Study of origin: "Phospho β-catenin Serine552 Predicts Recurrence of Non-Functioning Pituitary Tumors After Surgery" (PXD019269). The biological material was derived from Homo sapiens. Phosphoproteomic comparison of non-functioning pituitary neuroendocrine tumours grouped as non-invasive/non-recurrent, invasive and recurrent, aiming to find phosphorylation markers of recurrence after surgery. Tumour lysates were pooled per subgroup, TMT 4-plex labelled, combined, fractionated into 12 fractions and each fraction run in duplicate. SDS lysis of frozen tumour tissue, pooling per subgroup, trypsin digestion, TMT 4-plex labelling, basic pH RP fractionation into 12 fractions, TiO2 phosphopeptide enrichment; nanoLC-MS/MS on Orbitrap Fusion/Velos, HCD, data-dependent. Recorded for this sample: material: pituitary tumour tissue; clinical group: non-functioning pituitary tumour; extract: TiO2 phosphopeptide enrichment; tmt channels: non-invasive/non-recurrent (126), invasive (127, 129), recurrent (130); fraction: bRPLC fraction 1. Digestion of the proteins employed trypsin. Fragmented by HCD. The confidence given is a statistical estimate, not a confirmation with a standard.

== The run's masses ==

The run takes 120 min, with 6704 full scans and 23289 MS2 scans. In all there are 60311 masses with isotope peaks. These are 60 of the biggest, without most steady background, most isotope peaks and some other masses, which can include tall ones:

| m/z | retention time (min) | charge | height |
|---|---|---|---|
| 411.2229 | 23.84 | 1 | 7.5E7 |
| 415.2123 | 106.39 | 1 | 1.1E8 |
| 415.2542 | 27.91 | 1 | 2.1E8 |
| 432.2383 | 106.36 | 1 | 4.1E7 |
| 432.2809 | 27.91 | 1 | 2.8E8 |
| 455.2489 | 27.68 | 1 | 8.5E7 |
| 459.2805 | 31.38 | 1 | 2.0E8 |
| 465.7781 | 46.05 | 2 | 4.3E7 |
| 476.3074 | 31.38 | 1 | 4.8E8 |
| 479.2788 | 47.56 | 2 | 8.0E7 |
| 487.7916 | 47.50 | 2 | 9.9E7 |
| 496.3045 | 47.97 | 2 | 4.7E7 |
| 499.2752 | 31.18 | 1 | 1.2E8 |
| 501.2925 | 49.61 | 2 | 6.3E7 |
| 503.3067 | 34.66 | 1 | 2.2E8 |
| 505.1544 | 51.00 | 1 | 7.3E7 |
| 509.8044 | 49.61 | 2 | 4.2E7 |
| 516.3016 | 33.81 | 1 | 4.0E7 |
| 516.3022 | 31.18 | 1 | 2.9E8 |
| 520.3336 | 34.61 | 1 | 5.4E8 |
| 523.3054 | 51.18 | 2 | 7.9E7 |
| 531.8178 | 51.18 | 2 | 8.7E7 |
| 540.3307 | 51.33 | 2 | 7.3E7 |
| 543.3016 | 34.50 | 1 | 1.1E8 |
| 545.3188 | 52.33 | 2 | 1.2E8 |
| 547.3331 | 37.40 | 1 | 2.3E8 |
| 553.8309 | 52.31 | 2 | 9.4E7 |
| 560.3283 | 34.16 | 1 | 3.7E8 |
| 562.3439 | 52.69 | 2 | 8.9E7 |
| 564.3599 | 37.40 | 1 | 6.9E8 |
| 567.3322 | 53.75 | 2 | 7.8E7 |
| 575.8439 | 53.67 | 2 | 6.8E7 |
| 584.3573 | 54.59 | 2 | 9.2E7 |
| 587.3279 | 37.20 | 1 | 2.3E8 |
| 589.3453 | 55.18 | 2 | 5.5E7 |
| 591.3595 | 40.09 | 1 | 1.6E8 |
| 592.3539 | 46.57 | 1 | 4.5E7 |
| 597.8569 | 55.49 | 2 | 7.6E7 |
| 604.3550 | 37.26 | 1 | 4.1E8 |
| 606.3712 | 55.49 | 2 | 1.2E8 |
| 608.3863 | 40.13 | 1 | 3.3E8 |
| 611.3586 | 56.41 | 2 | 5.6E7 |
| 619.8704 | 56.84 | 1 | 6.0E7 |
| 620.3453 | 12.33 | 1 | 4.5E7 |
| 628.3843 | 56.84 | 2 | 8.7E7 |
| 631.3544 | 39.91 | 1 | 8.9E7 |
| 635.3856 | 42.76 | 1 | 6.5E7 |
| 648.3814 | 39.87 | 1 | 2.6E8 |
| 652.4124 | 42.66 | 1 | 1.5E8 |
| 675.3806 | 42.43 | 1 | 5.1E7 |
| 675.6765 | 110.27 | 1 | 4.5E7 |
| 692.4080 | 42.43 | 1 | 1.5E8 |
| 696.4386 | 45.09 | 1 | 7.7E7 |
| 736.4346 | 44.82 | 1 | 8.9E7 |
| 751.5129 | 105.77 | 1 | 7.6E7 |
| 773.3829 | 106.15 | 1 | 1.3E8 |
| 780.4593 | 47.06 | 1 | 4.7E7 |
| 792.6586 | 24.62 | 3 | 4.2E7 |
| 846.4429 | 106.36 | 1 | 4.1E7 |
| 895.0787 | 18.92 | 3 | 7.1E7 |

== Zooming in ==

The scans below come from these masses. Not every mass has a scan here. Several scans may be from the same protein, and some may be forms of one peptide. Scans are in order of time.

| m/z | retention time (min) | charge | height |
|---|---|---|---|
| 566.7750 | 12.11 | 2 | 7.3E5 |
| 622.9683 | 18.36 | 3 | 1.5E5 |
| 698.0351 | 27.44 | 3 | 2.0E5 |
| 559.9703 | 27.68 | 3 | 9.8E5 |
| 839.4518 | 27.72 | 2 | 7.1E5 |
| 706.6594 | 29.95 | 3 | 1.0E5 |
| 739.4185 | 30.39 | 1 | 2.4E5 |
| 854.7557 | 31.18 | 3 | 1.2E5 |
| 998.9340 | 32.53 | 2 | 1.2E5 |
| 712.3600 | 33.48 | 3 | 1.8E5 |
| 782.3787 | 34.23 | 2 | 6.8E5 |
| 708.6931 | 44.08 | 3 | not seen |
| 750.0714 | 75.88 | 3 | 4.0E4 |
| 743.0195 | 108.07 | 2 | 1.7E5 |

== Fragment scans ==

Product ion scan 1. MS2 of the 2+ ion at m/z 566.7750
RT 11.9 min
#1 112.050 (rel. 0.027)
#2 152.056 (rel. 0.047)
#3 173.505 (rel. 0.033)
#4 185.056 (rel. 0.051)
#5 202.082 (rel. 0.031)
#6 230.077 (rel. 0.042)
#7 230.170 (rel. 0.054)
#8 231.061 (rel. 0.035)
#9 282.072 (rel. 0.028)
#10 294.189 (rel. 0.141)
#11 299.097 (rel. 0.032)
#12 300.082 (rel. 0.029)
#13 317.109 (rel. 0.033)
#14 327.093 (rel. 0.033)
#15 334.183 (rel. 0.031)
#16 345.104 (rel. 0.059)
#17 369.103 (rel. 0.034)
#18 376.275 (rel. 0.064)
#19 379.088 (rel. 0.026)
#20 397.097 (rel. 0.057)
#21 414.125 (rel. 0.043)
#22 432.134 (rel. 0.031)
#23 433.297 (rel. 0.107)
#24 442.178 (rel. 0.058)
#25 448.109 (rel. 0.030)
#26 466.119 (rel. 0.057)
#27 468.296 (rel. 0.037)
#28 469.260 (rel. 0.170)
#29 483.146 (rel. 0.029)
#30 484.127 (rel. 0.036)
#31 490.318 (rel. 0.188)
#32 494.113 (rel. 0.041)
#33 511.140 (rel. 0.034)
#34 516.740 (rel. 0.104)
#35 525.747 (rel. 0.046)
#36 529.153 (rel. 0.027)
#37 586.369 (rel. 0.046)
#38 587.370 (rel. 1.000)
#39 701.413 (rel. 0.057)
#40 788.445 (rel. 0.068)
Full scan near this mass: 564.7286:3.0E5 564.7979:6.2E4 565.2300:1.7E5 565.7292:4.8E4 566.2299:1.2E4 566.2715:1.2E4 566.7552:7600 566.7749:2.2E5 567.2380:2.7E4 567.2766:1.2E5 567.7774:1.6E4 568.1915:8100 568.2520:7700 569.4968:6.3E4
Rank 1: DDNSNPGGK(+229.16)
Assignment confidence: 99%
Not ruled out: none
Source protein: Secretogranin-3 (SCG3, Q8WXD2)
Peak annotations: 376.275 y1, 433.297 y2, 490.318 y3, 587.370 y4, 294.189 y4^2, 701.413 y5, 788.445 y6, 231.061 b2, 345.104 b3, 432.134 b4, 327.093 b3-H2O, 414.125 b4-H2O, 529.153 b5-NH3, 317.109 a3, 202.082 NS internal, 230.077 DN internal, 230.170 intact tag

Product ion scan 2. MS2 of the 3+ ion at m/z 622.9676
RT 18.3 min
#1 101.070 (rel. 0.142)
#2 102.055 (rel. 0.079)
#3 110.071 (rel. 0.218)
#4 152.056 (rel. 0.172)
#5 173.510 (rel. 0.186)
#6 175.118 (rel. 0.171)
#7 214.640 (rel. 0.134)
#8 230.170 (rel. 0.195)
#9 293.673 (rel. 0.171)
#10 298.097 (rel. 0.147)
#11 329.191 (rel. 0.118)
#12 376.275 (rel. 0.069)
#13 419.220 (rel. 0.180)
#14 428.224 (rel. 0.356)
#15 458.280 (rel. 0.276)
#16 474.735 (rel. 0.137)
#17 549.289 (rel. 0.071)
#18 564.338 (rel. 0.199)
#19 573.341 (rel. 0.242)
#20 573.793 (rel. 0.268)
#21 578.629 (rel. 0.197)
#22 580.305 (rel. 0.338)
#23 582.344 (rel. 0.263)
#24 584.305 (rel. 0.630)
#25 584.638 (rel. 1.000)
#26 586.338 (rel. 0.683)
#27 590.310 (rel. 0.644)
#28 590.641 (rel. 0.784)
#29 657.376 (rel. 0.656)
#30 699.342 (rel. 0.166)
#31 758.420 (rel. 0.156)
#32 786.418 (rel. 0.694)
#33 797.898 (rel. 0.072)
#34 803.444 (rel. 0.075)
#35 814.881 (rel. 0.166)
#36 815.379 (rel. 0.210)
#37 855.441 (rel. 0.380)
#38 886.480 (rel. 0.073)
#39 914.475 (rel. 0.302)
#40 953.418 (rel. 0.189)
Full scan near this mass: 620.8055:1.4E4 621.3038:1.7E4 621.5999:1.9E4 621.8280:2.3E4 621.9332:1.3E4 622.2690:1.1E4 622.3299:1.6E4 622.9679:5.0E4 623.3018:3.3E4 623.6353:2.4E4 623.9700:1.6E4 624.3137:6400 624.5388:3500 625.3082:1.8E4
Rank 1: (+229.16)-EVQAEQPSSSS(+79.97)PRR
Assignment confidence: 55%
Not ruled out: (+229.16)-EVQAEQPS(+79.97)SSSPRR 15%; (+229.16)-EVQAEQPSSS(+79.97)SPRR 15%; (+229.16)-EVQAEQPSS(+79.97)SSPRR 15%
These differ only in where the modification sits.
Source protein: RNA-binding motif protein, X-linked 2 (RBMX2, Q9Y388)
Peak annotations under the best match: 175.118 y1, 214.640 y3^2, 953.418 y8, 458.280 b2, 586.338 b3, 657.376 b4, 786.418 b5, 914.475 b6, 855.441 y8-H3PO4, 428.224 y8-H3PO4^2, 797.898 b13-H3PO4^2, 758.420 a5, 886.480 a6, 590.310 parent-H3PO4^3, 101.070 imm(Q), 102.055 imm(E), 230.170 intact tag, 590.641 parent-H3PO4^3+i

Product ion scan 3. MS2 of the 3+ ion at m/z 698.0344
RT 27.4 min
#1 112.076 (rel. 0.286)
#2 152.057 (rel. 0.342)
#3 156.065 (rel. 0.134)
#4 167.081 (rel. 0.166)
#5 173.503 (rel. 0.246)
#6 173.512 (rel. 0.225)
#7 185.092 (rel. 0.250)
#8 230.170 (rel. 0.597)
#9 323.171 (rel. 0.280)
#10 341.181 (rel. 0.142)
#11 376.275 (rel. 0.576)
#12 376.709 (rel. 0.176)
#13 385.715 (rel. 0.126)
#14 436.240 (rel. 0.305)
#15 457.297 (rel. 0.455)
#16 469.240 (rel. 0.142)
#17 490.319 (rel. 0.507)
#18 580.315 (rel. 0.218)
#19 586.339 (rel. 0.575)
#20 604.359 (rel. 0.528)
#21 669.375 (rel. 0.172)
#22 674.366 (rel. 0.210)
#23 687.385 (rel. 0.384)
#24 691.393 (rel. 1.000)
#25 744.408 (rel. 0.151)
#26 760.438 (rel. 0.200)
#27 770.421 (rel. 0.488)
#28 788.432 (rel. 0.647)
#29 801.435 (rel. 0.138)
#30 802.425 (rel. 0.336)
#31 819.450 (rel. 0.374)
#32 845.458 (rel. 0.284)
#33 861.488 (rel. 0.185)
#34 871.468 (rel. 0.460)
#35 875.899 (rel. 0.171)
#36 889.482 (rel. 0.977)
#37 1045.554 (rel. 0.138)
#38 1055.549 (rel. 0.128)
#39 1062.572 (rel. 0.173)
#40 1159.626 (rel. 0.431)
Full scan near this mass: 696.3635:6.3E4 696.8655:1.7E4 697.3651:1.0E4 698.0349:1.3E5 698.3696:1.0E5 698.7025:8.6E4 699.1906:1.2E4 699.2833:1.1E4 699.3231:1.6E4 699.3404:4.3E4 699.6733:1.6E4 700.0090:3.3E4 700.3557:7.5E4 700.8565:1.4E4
Rank 1: (+229.16)-QDLPSSLPEPETQAPPR selected as M+1
Assignment confidence: 35%
Not ruled out: none
Source protein: Protein phosphatase 1F (PPM1F, P49593), if the peptide is right
Peak annotations: 669.375 y6, 586.339 b3, 770.421 b5, 230.170 intact tag

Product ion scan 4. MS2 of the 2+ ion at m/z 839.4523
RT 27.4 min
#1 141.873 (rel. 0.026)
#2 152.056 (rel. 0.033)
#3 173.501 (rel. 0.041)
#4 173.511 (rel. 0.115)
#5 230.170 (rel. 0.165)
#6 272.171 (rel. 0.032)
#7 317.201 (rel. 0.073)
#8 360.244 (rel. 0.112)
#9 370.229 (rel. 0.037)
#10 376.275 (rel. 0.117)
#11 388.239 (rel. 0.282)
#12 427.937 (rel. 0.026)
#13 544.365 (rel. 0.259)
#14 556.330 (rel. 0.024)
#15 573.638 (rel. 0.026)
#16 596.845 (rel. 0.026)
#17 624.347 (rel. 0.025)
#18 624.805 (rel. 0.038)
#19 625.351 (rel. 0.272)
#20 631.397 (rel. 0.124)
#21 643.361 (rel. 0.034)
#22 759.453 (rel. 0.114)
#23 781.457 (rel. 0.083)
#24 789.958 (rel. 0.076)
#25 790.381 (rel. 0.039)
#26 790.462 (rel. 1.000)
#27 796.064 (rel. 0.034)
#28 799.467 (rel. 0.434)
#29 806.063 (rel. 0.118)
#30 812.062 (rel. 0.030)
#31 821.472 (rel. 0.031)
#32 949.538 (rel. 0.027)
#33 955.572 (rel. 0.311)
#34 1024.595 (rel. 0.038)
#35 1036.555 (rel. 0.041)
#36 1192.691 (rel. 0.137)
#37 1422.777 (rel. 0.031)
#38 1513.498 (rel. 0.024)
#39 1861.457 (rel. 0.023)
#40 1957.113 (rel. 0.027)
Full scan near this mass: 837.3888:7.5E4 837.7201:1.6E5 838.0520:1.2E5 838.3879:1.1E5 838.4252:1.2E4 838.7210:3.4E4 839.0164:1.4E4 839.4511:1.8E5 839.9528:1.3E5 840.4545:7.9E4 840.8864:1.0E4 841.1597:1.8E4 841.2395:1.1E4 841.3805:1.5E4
Rank 1: (+229.16)-SAPAS(+79.97)PVQSPAK(+229.16)
Assignment confidence: 99%
Not ruled out: none
Source protein: Beta-adducin (ADD2, P35612)
Peak annotations: 376.275 y1, 544.365 y3, 631.397 y4, 759.453 y5, 955.572 y7, 317.201 b1, 388.239 b2, 556.330 b4, 1024.595 y8-H3PO4, 1192.691 y10-H3PO4, 596.845 y10-H3PO4^2, 370.229 b2-H2O, 625.351 b5-H3PO4, 821.472 b7-H3PO4, 949.538 b8-H3PO4, 1036.555 b9-H3PO4, 360.244 a2, 790.462 parent-H3PO4^2, 230.170 intact tag

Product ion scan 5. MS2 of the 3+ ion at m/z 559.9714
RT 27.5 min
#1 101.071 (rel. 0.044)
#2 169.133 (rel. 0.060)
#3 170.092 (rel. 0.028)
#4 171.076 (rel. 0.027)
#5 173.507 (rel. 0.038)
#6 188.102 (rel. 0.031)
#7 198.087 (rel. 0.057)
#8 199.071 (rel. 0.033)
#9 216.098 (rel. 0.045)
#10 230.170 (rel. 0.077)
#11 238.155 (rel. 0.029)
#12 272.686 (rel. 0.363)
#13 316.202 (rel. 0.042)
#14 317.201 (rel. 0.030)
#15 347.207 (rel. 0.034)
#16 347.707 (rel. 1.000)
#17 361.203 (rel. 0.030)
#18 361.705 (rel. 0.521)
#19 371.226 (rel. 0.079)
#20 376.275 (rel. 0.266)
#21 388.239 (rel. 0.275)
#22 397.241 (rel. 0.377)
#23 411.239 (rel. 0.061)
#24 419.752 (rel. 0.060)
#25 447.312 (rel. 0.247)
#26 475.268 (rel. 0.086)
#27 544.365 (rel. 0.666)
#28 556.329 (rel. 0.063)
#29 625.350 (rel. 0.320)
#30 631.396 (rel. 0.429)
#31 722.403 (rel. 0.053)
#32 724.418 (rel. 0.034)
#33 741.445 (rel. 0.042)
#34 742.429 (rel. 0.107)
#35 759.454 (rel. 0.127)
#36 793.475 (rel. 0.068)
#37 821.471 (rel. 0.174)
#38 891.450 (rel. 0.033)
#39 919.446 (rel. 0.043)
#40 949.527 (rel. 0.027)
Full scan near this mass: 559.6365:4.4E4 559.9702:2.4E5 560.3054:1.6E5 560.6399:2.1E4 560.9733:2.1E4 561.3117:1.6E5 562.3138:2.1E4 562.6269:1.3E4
Same neutral mass as scan 4, at another charge and at about the same time. The peaks in common include that scan's b1, b2, b4, y1, y3, y4 and y5.
Rank 1: (+229.16)-SAPAS(+79.97)PVQSPAK(+229.16)
Assignment confidence: 99%
Not ruled out: none
Source protein: Beta-adducin (ADD2, P35612)
Peak annotations: 376.275 y1, 447.312 y2, 544.365 y3, 272.686 y3^2, 631.396 y4, 316.202 y4^2, 759.454 y5, 317.201 b1, 388.239 b2, 556.329 b4, 919.446 b7, 741.445 y5-H2O, 742.429 y5-NH3, 371.226 y5-H2O^2, 625.350 b5-H3PO4, 722.403 b6-H3PO4, 821.471 b7-H3PO4, 949.527 b8-H3PO4, 891.450 a7, 188.102 QS-CO internal, 198.087 QS-H2O internal, 216.098 QS internal, 101.071 imm(Q), 230.170 intact tag

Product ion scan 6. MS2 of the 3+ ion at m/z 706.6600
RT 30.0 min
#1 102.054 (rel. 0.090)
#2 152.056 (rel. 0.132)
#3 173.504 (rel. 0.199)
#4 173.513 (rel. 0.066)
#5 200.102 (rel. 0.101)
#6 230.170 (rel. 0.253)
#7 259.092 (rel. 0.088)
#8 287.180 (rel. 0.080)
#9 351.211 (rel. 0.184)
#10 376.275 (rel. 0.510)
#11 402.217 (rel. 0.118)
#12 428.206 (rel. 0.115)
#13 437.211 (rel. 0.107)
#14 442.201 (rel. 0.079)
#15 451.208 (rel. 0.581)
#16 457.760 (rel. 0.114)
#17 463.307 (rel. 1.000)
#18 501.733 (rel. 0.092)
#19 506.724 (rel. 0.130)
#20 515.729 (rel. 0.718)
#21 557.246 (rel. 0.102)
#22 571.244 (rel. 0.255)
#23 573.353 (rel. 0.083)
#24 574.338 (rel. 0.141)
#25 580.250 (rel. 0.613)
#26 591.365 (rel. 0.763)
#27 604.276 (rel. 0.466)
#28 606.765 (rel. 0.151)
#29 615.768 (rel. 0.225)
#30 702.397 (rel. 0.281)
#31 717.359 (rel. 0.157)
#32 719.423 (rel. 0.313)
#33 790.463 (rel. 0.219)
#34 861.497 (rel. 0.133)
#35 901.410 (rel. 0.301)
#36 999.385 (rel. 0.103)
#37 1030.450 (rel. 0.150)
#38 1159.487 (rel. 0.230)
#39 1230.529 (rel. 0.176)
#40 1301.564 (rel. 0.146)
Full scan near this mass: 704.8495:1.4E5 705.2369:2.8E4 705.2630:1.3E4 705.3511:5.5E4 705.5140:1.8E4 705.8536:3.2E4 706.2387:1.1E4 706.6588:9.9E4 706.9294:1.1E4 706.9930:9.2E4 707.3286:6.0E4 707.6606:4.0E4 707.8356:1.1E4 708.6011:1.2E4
Rank 1: (+229.16)-GDSDIS(+79.97)DEEAAQQSK(+229.16)
Assignment confidence: 99%
Not ruled out: none
Source protein: Zinc finger CCCH domain-containing protein 13 (ZC3H13, Q5T200)
Peak annotations: 376.275 y1, 463.307 y2, 591.365 y3, 719.423 y4, 790.463 y5, 861.497 y6, 402.217 b2, 604.276 b4, 717.359 b5, 999.385 b7, 573.353 y3-H2O, 574.338 y3-NH3, 287.180 y3-H2O^2, 702.397 y4-NH3, 351.211 y4-H2O^2, 901.410 b7-H3PO4, 1030.450 b8-H3PO4, 1159.487 b9-H3PO4, 1230.529 b10-H3PO4, 1301.564 b11-H3PO4, 200.102 AQ internal, 259.092 EE internal, 102.054 imm(E), 230.170 intact tag

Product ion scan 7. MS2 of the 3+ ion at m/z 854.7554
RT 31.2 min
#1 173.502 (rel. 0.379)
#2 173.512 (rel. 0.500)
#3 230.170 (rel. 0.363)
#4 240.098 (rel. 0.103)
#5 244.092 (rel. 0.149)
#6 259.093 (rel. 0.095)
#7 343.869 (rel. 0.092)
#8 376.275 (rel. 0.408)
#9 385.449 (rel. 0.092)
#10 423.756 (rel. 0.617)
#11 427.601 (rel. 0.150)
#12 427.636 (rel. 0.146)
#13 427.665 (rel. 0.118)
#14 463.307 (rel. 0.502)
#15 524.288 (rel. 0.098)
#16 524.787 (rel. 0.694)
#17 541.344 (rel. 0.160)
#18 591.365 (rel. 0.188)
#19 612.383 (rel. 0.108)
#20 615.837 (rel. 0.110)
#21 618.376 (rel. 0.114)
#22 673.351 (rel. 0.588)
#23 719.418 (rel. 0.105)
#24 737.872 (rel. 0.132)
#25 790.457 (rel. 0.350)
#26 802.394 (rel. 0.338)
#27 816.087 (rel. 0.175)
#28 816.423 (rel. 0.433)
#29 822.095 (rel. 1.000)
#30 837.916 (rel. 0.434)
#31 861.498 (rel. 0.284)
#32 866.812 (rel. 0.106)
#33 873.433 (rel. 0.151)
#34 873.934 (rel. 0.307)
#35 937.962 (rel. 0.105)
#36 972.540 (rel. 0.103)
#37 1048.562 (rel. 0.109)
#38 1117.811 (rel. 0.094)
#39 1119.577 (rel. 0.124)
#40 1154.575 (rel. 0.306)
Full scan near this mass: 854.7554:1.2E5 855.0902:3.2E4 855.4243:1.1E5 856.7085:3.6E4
Relative to scan 6, this peptide measures about 444.29 Da heavier. Shared peaks include scan 6's y1, y2, y3, y4, y5 and y6. Shifted by that mass: that scan's b4 to 1048.562 (b6 here).
Rank 1: (+229.16)-SK(+229.16)GDSDIS(+79.97)DEEAAQQSK(+229.16)
Assignment confidence: 98%
Not ruled out: none
Source protein: Zinc finger CCCH domain-containing protein 13 (ZC3H13, Q5T200)
Peak annotations: 376.275 y1, 463.307 y2, 591.365 y3, 719.418 y4, 790.457 y5, 861.498 y6, 1119.577 y8, 423.756 b4^2, 1048.562 b6, 524.787 b6^2, 972.540 y7-H2O, 615.837 b8-H3PO4^2, 673.351 b9-H3PO4^2, 737.872 b10-H3PO4^2, 802.394 b11-H3PO4^2, 837.916 b12-H3PO4^2, 873.433 b13-H3PO4^2, 822.095 parent-H3PO4^3, 259.093 EE internal, 230.170 intact tag, 873.934 b13-H3PO4^2+i

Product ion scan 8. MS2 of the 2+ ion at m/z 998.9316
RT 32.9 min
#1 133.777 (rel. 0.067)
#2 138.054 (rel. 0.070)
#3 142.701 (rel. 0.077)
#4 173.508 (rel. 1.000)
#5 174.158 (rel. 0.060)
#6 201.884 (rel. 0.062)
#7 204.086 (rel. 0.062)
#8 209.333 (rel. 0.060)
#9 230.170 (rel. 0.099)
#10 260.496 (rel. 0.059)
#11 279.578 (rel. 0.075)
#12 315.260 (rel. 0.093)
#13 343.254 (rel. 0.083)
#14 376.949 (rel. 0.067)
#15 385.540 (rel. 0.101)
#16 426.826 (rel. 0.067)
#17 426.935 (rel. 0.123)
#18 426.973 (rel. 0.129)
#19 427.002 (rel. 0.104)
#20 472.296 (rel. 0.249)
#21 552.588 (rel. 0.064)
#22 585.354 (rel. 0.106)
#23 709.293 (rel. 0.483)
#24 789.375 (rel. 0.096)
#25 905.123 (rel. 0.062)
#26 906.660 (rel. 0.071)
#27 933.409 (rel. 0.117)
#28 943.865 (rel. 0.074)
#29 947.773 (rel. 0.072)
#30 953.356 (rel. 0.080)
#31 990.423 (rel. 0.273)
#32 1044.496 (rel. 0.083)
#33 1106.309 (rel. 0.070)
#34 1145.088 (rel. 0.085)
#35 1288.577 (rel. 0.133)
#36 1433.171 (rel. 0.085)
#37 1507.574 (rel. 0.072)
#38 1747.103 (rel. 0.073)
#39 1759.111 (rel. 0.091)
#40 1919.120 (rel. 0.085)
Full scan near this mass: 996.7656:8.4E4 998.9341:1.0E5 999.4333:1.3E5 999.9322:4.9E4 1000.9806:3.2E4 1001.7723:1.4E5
Rank 1: (+229.16)-LEGQEEEEDNRDSSM
Assignment confidence: 65%
Not ruled out: none
Source protein: Chromogranin-A (CHGA, P10645), if the peptide is right
Peak annotations: 709.293 y6, 953.356 y8, 343.254 b1, 472.296 b2, 1044.496 b7, 1288.577 b9, 1507.574 y13-H2O, 315.260 a1, 990.423 parent-NH3^2, 230.170 intact tag

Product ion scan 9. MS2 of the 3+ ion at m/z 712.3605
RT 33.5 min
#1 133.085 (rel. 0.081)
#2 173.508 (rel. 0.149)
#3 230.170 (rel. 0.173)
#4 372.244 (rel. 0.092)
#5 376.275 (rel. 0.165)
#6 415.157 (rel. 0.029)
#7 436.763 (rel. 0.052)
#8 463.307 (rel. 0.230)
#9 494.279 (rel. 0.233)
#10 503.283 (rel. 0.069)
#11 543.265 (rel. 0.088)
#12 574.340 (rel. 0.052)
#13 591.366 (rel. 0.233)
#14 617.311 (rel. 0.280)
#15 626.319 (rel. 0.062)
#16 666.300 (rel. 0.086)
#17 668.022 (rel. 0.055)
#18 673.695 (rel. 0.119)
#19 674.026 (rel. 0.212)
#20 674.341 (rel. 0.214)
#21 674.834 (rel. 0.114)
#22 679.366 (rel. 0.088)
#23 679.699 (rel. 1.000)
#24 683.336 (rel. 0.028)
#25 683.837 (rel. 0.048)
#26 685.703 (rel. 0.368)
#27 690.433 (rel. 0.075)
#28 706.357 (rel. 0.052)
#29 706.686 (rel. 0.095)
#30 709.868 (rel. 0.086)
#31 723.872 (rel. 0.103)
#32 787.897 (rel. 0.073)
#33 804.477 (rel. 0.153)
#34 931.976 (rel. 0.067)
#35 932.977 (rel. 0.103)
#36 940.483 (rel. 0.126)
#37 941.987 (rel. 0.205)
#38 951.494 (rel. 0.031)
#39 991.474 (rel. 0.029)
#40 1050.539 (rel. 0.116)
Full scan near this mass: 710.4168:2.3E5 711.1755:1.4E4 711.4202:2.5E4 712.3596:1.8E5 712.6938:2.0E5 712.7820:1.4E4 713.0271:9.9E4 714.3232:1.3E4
Rank 1: (+229.16)-S(+79.97)K(+229.16)SEDMDNVQSK(+229.16)
Assignment confidence: 70%
Not ruled out: (+229.16)-SK(+229.16)S(+79.97)EDMDNVQSK(+229.16) 30%
These differ only in where the modification sits.
Source protein: Activating transcription factor 7-interacting protein 1 (ATF7IP, Q6VMQ6)
Peak annotations under the best match: 376.275 y1, 463.307 y2, 591.366 y3, 690.433 y4, 804.477 y5, 1050.539 y7, 543.265 b5^2, 666.300 b7^2, 574.340 y3-NH3, 372.244 b3-H3PO4^2, 436.763 b4-H3PO4^2, 494.279 b5-H3PO4^2, 617.311 b7-H3PO4^2, 723.872 b9-H3PO4^2, 787.897 b10-H3PO4^2, 679.699 parent-H3PO4^3, 706.357 parent-H2O^3, 706.686 parent-NH3^3, 230.170 intact tag

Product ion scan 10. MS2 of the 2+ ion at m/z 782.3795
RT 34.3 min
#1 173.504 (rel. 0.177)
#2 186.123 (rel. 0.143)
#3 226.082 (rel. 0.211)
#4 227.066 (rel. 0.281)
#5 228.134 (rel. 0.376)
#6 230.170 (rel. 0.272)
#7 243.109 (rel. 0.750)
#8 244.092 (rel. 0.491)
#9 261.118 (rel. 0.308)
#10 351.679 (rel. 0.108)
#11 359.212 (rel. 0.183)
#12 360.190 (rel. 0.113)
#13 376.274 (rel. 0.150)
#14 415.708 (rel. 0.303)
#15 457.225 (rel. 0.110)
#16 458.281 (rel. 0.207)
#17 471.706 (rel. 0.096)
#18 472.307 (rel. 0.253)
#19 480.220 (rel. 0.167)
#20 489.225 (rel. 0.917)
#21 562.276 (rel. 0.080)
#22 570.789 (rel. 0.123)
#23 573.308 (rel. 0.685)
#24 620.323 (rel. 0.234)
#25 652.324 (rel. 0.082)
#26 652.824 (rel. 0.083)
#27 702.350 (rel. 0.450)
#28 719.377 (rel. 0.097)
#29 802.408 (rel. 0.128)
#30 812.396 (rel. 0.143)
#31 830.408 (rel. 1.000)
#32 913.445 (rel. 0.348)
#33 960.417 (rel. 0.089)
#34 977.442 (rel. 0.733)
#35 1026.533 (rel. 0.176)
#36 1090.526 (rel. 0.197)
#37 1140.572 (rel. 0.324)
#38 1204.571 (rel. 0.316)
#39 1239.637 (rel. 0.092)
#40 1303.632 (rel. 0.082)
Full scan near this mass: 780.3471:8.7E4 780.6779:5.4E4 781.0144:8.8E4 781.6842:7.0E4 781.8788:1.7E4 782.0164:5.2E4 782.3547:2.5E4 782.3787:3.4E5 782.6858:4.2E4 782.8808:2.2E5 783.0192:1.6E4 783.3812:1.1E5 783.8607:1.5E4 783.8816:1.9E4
Rank 1: (+229.16)-EVDEQM(+15.99)LNVQN
Assignment confidence: 99%
Not ruled out: none
Source protein: Tubulin beta-4B chain (TUBB4B, P68371) (or a close relative)
Peak annotations: 261.118 y2, 360.190 y3, 359.212 b1, 458.281 b2, 573.308 b3, 702.350 b4, 830.408 b5, 977.442 b6, 1090.526 b7, 1204.571 b8, 1303.632 b9, 243.109 y2-H2O, 244.092 y2-NH3, 812.396 b5-H2O, 913.445 b6-CH4SO, 960.417 b6-NH3, 1026.533 b7-CH4SO, 1140.572 b8-CH4SO, 1239.637 b9-CH4SO, 802.408 a5, 228.134 LN internal, 230.170 intact tag

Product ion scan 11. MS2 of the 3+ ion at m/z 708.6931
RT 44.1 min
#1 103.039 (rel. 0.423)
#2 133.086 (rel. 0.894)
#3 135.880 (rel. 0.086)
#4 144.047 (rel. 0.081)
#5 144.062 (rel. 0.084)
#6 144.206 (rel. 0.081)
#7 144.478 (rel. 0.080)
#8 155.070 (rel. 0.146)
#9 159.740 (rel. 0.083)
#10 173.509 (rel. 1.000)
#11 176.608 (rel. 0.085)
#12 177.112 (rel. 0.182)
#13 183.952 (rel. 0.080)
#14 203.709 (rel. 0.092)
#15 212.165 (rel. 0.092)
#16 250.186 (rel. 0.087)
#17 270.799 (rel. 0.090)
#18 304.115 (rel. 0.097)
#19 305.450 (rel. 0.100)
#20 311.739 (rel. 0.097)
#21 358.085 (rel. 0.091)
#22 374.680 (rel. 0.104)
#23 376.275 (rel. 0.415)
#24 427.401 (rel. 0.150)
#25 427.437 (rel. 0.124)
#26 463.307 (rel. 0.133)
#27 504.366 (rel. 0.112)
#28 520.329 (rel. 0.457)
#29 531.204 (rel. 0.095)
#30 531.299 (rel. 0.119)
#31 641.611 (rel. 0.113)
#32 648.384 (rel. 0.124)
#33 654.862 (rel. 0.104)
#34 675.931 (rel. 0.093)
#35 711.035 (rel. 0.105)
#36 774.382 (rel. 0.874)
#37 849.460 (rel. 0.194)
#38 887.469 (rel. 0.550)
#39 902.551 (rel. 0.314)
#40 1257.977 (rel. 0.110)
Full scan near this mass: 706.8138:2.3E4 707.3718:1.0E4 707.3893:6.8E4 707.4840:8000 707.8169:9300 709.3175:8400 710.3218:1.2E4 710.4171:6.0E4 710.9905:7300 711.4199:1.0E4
Rank 1: (+229.16)-VSDNELQEMSNQGSK(+229.16)
Assignment confidence: 99%
Not ruled out: none
Source protein: Clusterin (CLU, P10909)
Peak annotations: 376.275 y1, 463.307 y2, 520.329 y3, 648.384 y4, 849.460 y6, 531.299 b3, 774.382 b5, 887.469 b6

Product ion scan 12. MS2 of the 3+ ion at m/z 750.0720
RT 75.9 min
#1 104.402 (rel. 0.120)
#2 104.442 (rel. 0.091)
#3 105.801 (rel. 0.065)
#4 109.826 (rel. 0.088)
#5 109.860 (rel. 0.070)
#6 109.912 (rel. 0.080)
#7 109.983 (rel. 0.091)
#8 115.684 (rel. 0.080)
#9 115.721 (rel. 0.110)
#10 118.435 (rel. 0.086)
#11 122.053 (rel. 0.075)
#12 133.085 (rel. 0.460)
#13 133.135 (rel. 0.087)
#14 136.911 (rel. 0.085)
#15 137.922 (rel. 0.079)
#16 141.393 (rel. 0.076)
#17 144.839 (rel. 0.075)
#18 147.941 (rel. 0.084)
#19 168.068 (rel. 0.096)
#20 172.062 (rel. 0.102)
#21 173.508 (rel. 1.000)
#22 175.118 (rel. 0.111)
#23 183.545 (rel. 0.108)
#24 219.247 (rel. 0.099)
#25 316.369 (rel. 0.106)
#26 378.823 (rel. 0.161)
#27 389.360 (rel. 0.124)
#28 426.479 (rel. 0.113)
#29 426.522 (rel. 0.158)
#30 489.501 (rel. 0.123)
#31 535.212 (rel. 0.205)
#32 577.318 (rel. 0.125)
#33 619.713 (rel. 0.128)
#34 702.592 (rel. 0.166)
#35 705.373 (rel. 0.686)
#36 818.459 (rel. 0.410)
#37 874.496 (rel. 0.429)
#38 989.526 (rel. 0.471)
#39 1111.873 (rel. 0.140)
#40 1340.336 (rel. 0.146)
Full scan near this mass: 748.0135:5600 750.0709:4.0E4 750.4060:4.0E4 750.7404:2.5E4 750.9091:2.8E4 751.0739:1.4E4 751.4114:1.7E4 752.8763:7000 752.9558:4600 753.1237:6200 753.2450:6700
Rank 1: (+229.16)-AEFQILDNVDSTGELIVR
Assignment confidence: 90%
Not ruled out: none
Source protein: Gasdermin-B (GSDMB, Q8TAX9)
Peak annotations: 175.118 y1, 874.496 y8, 989.526 y9, 577.318 b3, 705.373 b4, 818.459 b5

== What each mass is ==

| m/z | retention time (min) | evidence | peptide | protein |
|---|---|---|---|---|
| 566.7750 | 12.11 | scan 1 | DDNSNPGGK(+229.16) | SCG3 |
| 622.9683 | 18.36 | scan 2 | (+229.16)-EVQAEQPSSSS(+79.97)PRR (site uncertain) | RBMX2 |
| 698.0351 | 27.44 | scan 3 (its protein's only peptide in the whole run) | (+229.16)-QDLPSSLPEPETQAPPR selected as M+1 (only a guess) | PPM1F, if the peptide is right (rests on one peptide) |
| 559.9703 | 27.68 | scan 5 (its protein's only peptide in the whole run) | (+229.16)-SAPAS(+79.97)PVQSPAK(+229.16) | ADD2 (rests on one peptide) |
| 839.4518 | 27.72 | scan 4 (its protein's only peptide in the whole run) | (+229.16)-SAPAS(+79.97)PVQSPAK(+229.16) | ADD2 (rests on one peptide) |
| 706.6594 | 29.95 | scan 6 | (+229.16)-GDSDIS(+79.97)DEEAAQQSK(+229.16) | ZC3H13 |
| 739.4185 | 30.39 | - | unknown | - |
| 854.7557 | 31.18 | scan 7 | (+229.16)-SK(+229.16)GDSDIS(+79.97)DEEAAQQSK(+229.16) | ZC3H13 |
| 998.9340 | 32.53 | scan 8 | (+229.16)-LEGQEEEEDNRDSSM (uncertain) | CHGA, if the peptide is right |
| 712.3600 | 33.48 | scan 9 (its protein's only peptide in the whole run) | (+229.16)-S(+79.97)K(+229.16)SEDMDNVQSK(+229.16) (site uncertain) | ATF7IP (rests on one peptide) |
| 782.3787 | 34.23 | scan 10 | (+229.16)-EVDEQM(+15.99)LNVQN | TUBB4B (or a close relative) |
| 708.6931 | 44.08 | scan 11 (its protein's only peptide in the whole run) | (+229.16)-VSDNELQEMSNQGSK(+229.16) | CLU (rests on one peptide) |
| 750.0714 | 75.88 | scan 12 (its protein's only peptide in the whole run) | (+229.16)-AEFQILDNVDSTGELIVR | GSDMB (rests on one peptide) |
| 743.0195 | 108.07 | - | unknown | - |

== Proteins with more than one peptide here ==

- Scans 6 and 7: 2 peptides of Zinc finger CCCH domain-containing protein 13 (ZC3H13, Q5T200). These scans cover residues 1010-1026 of its 1668 residues.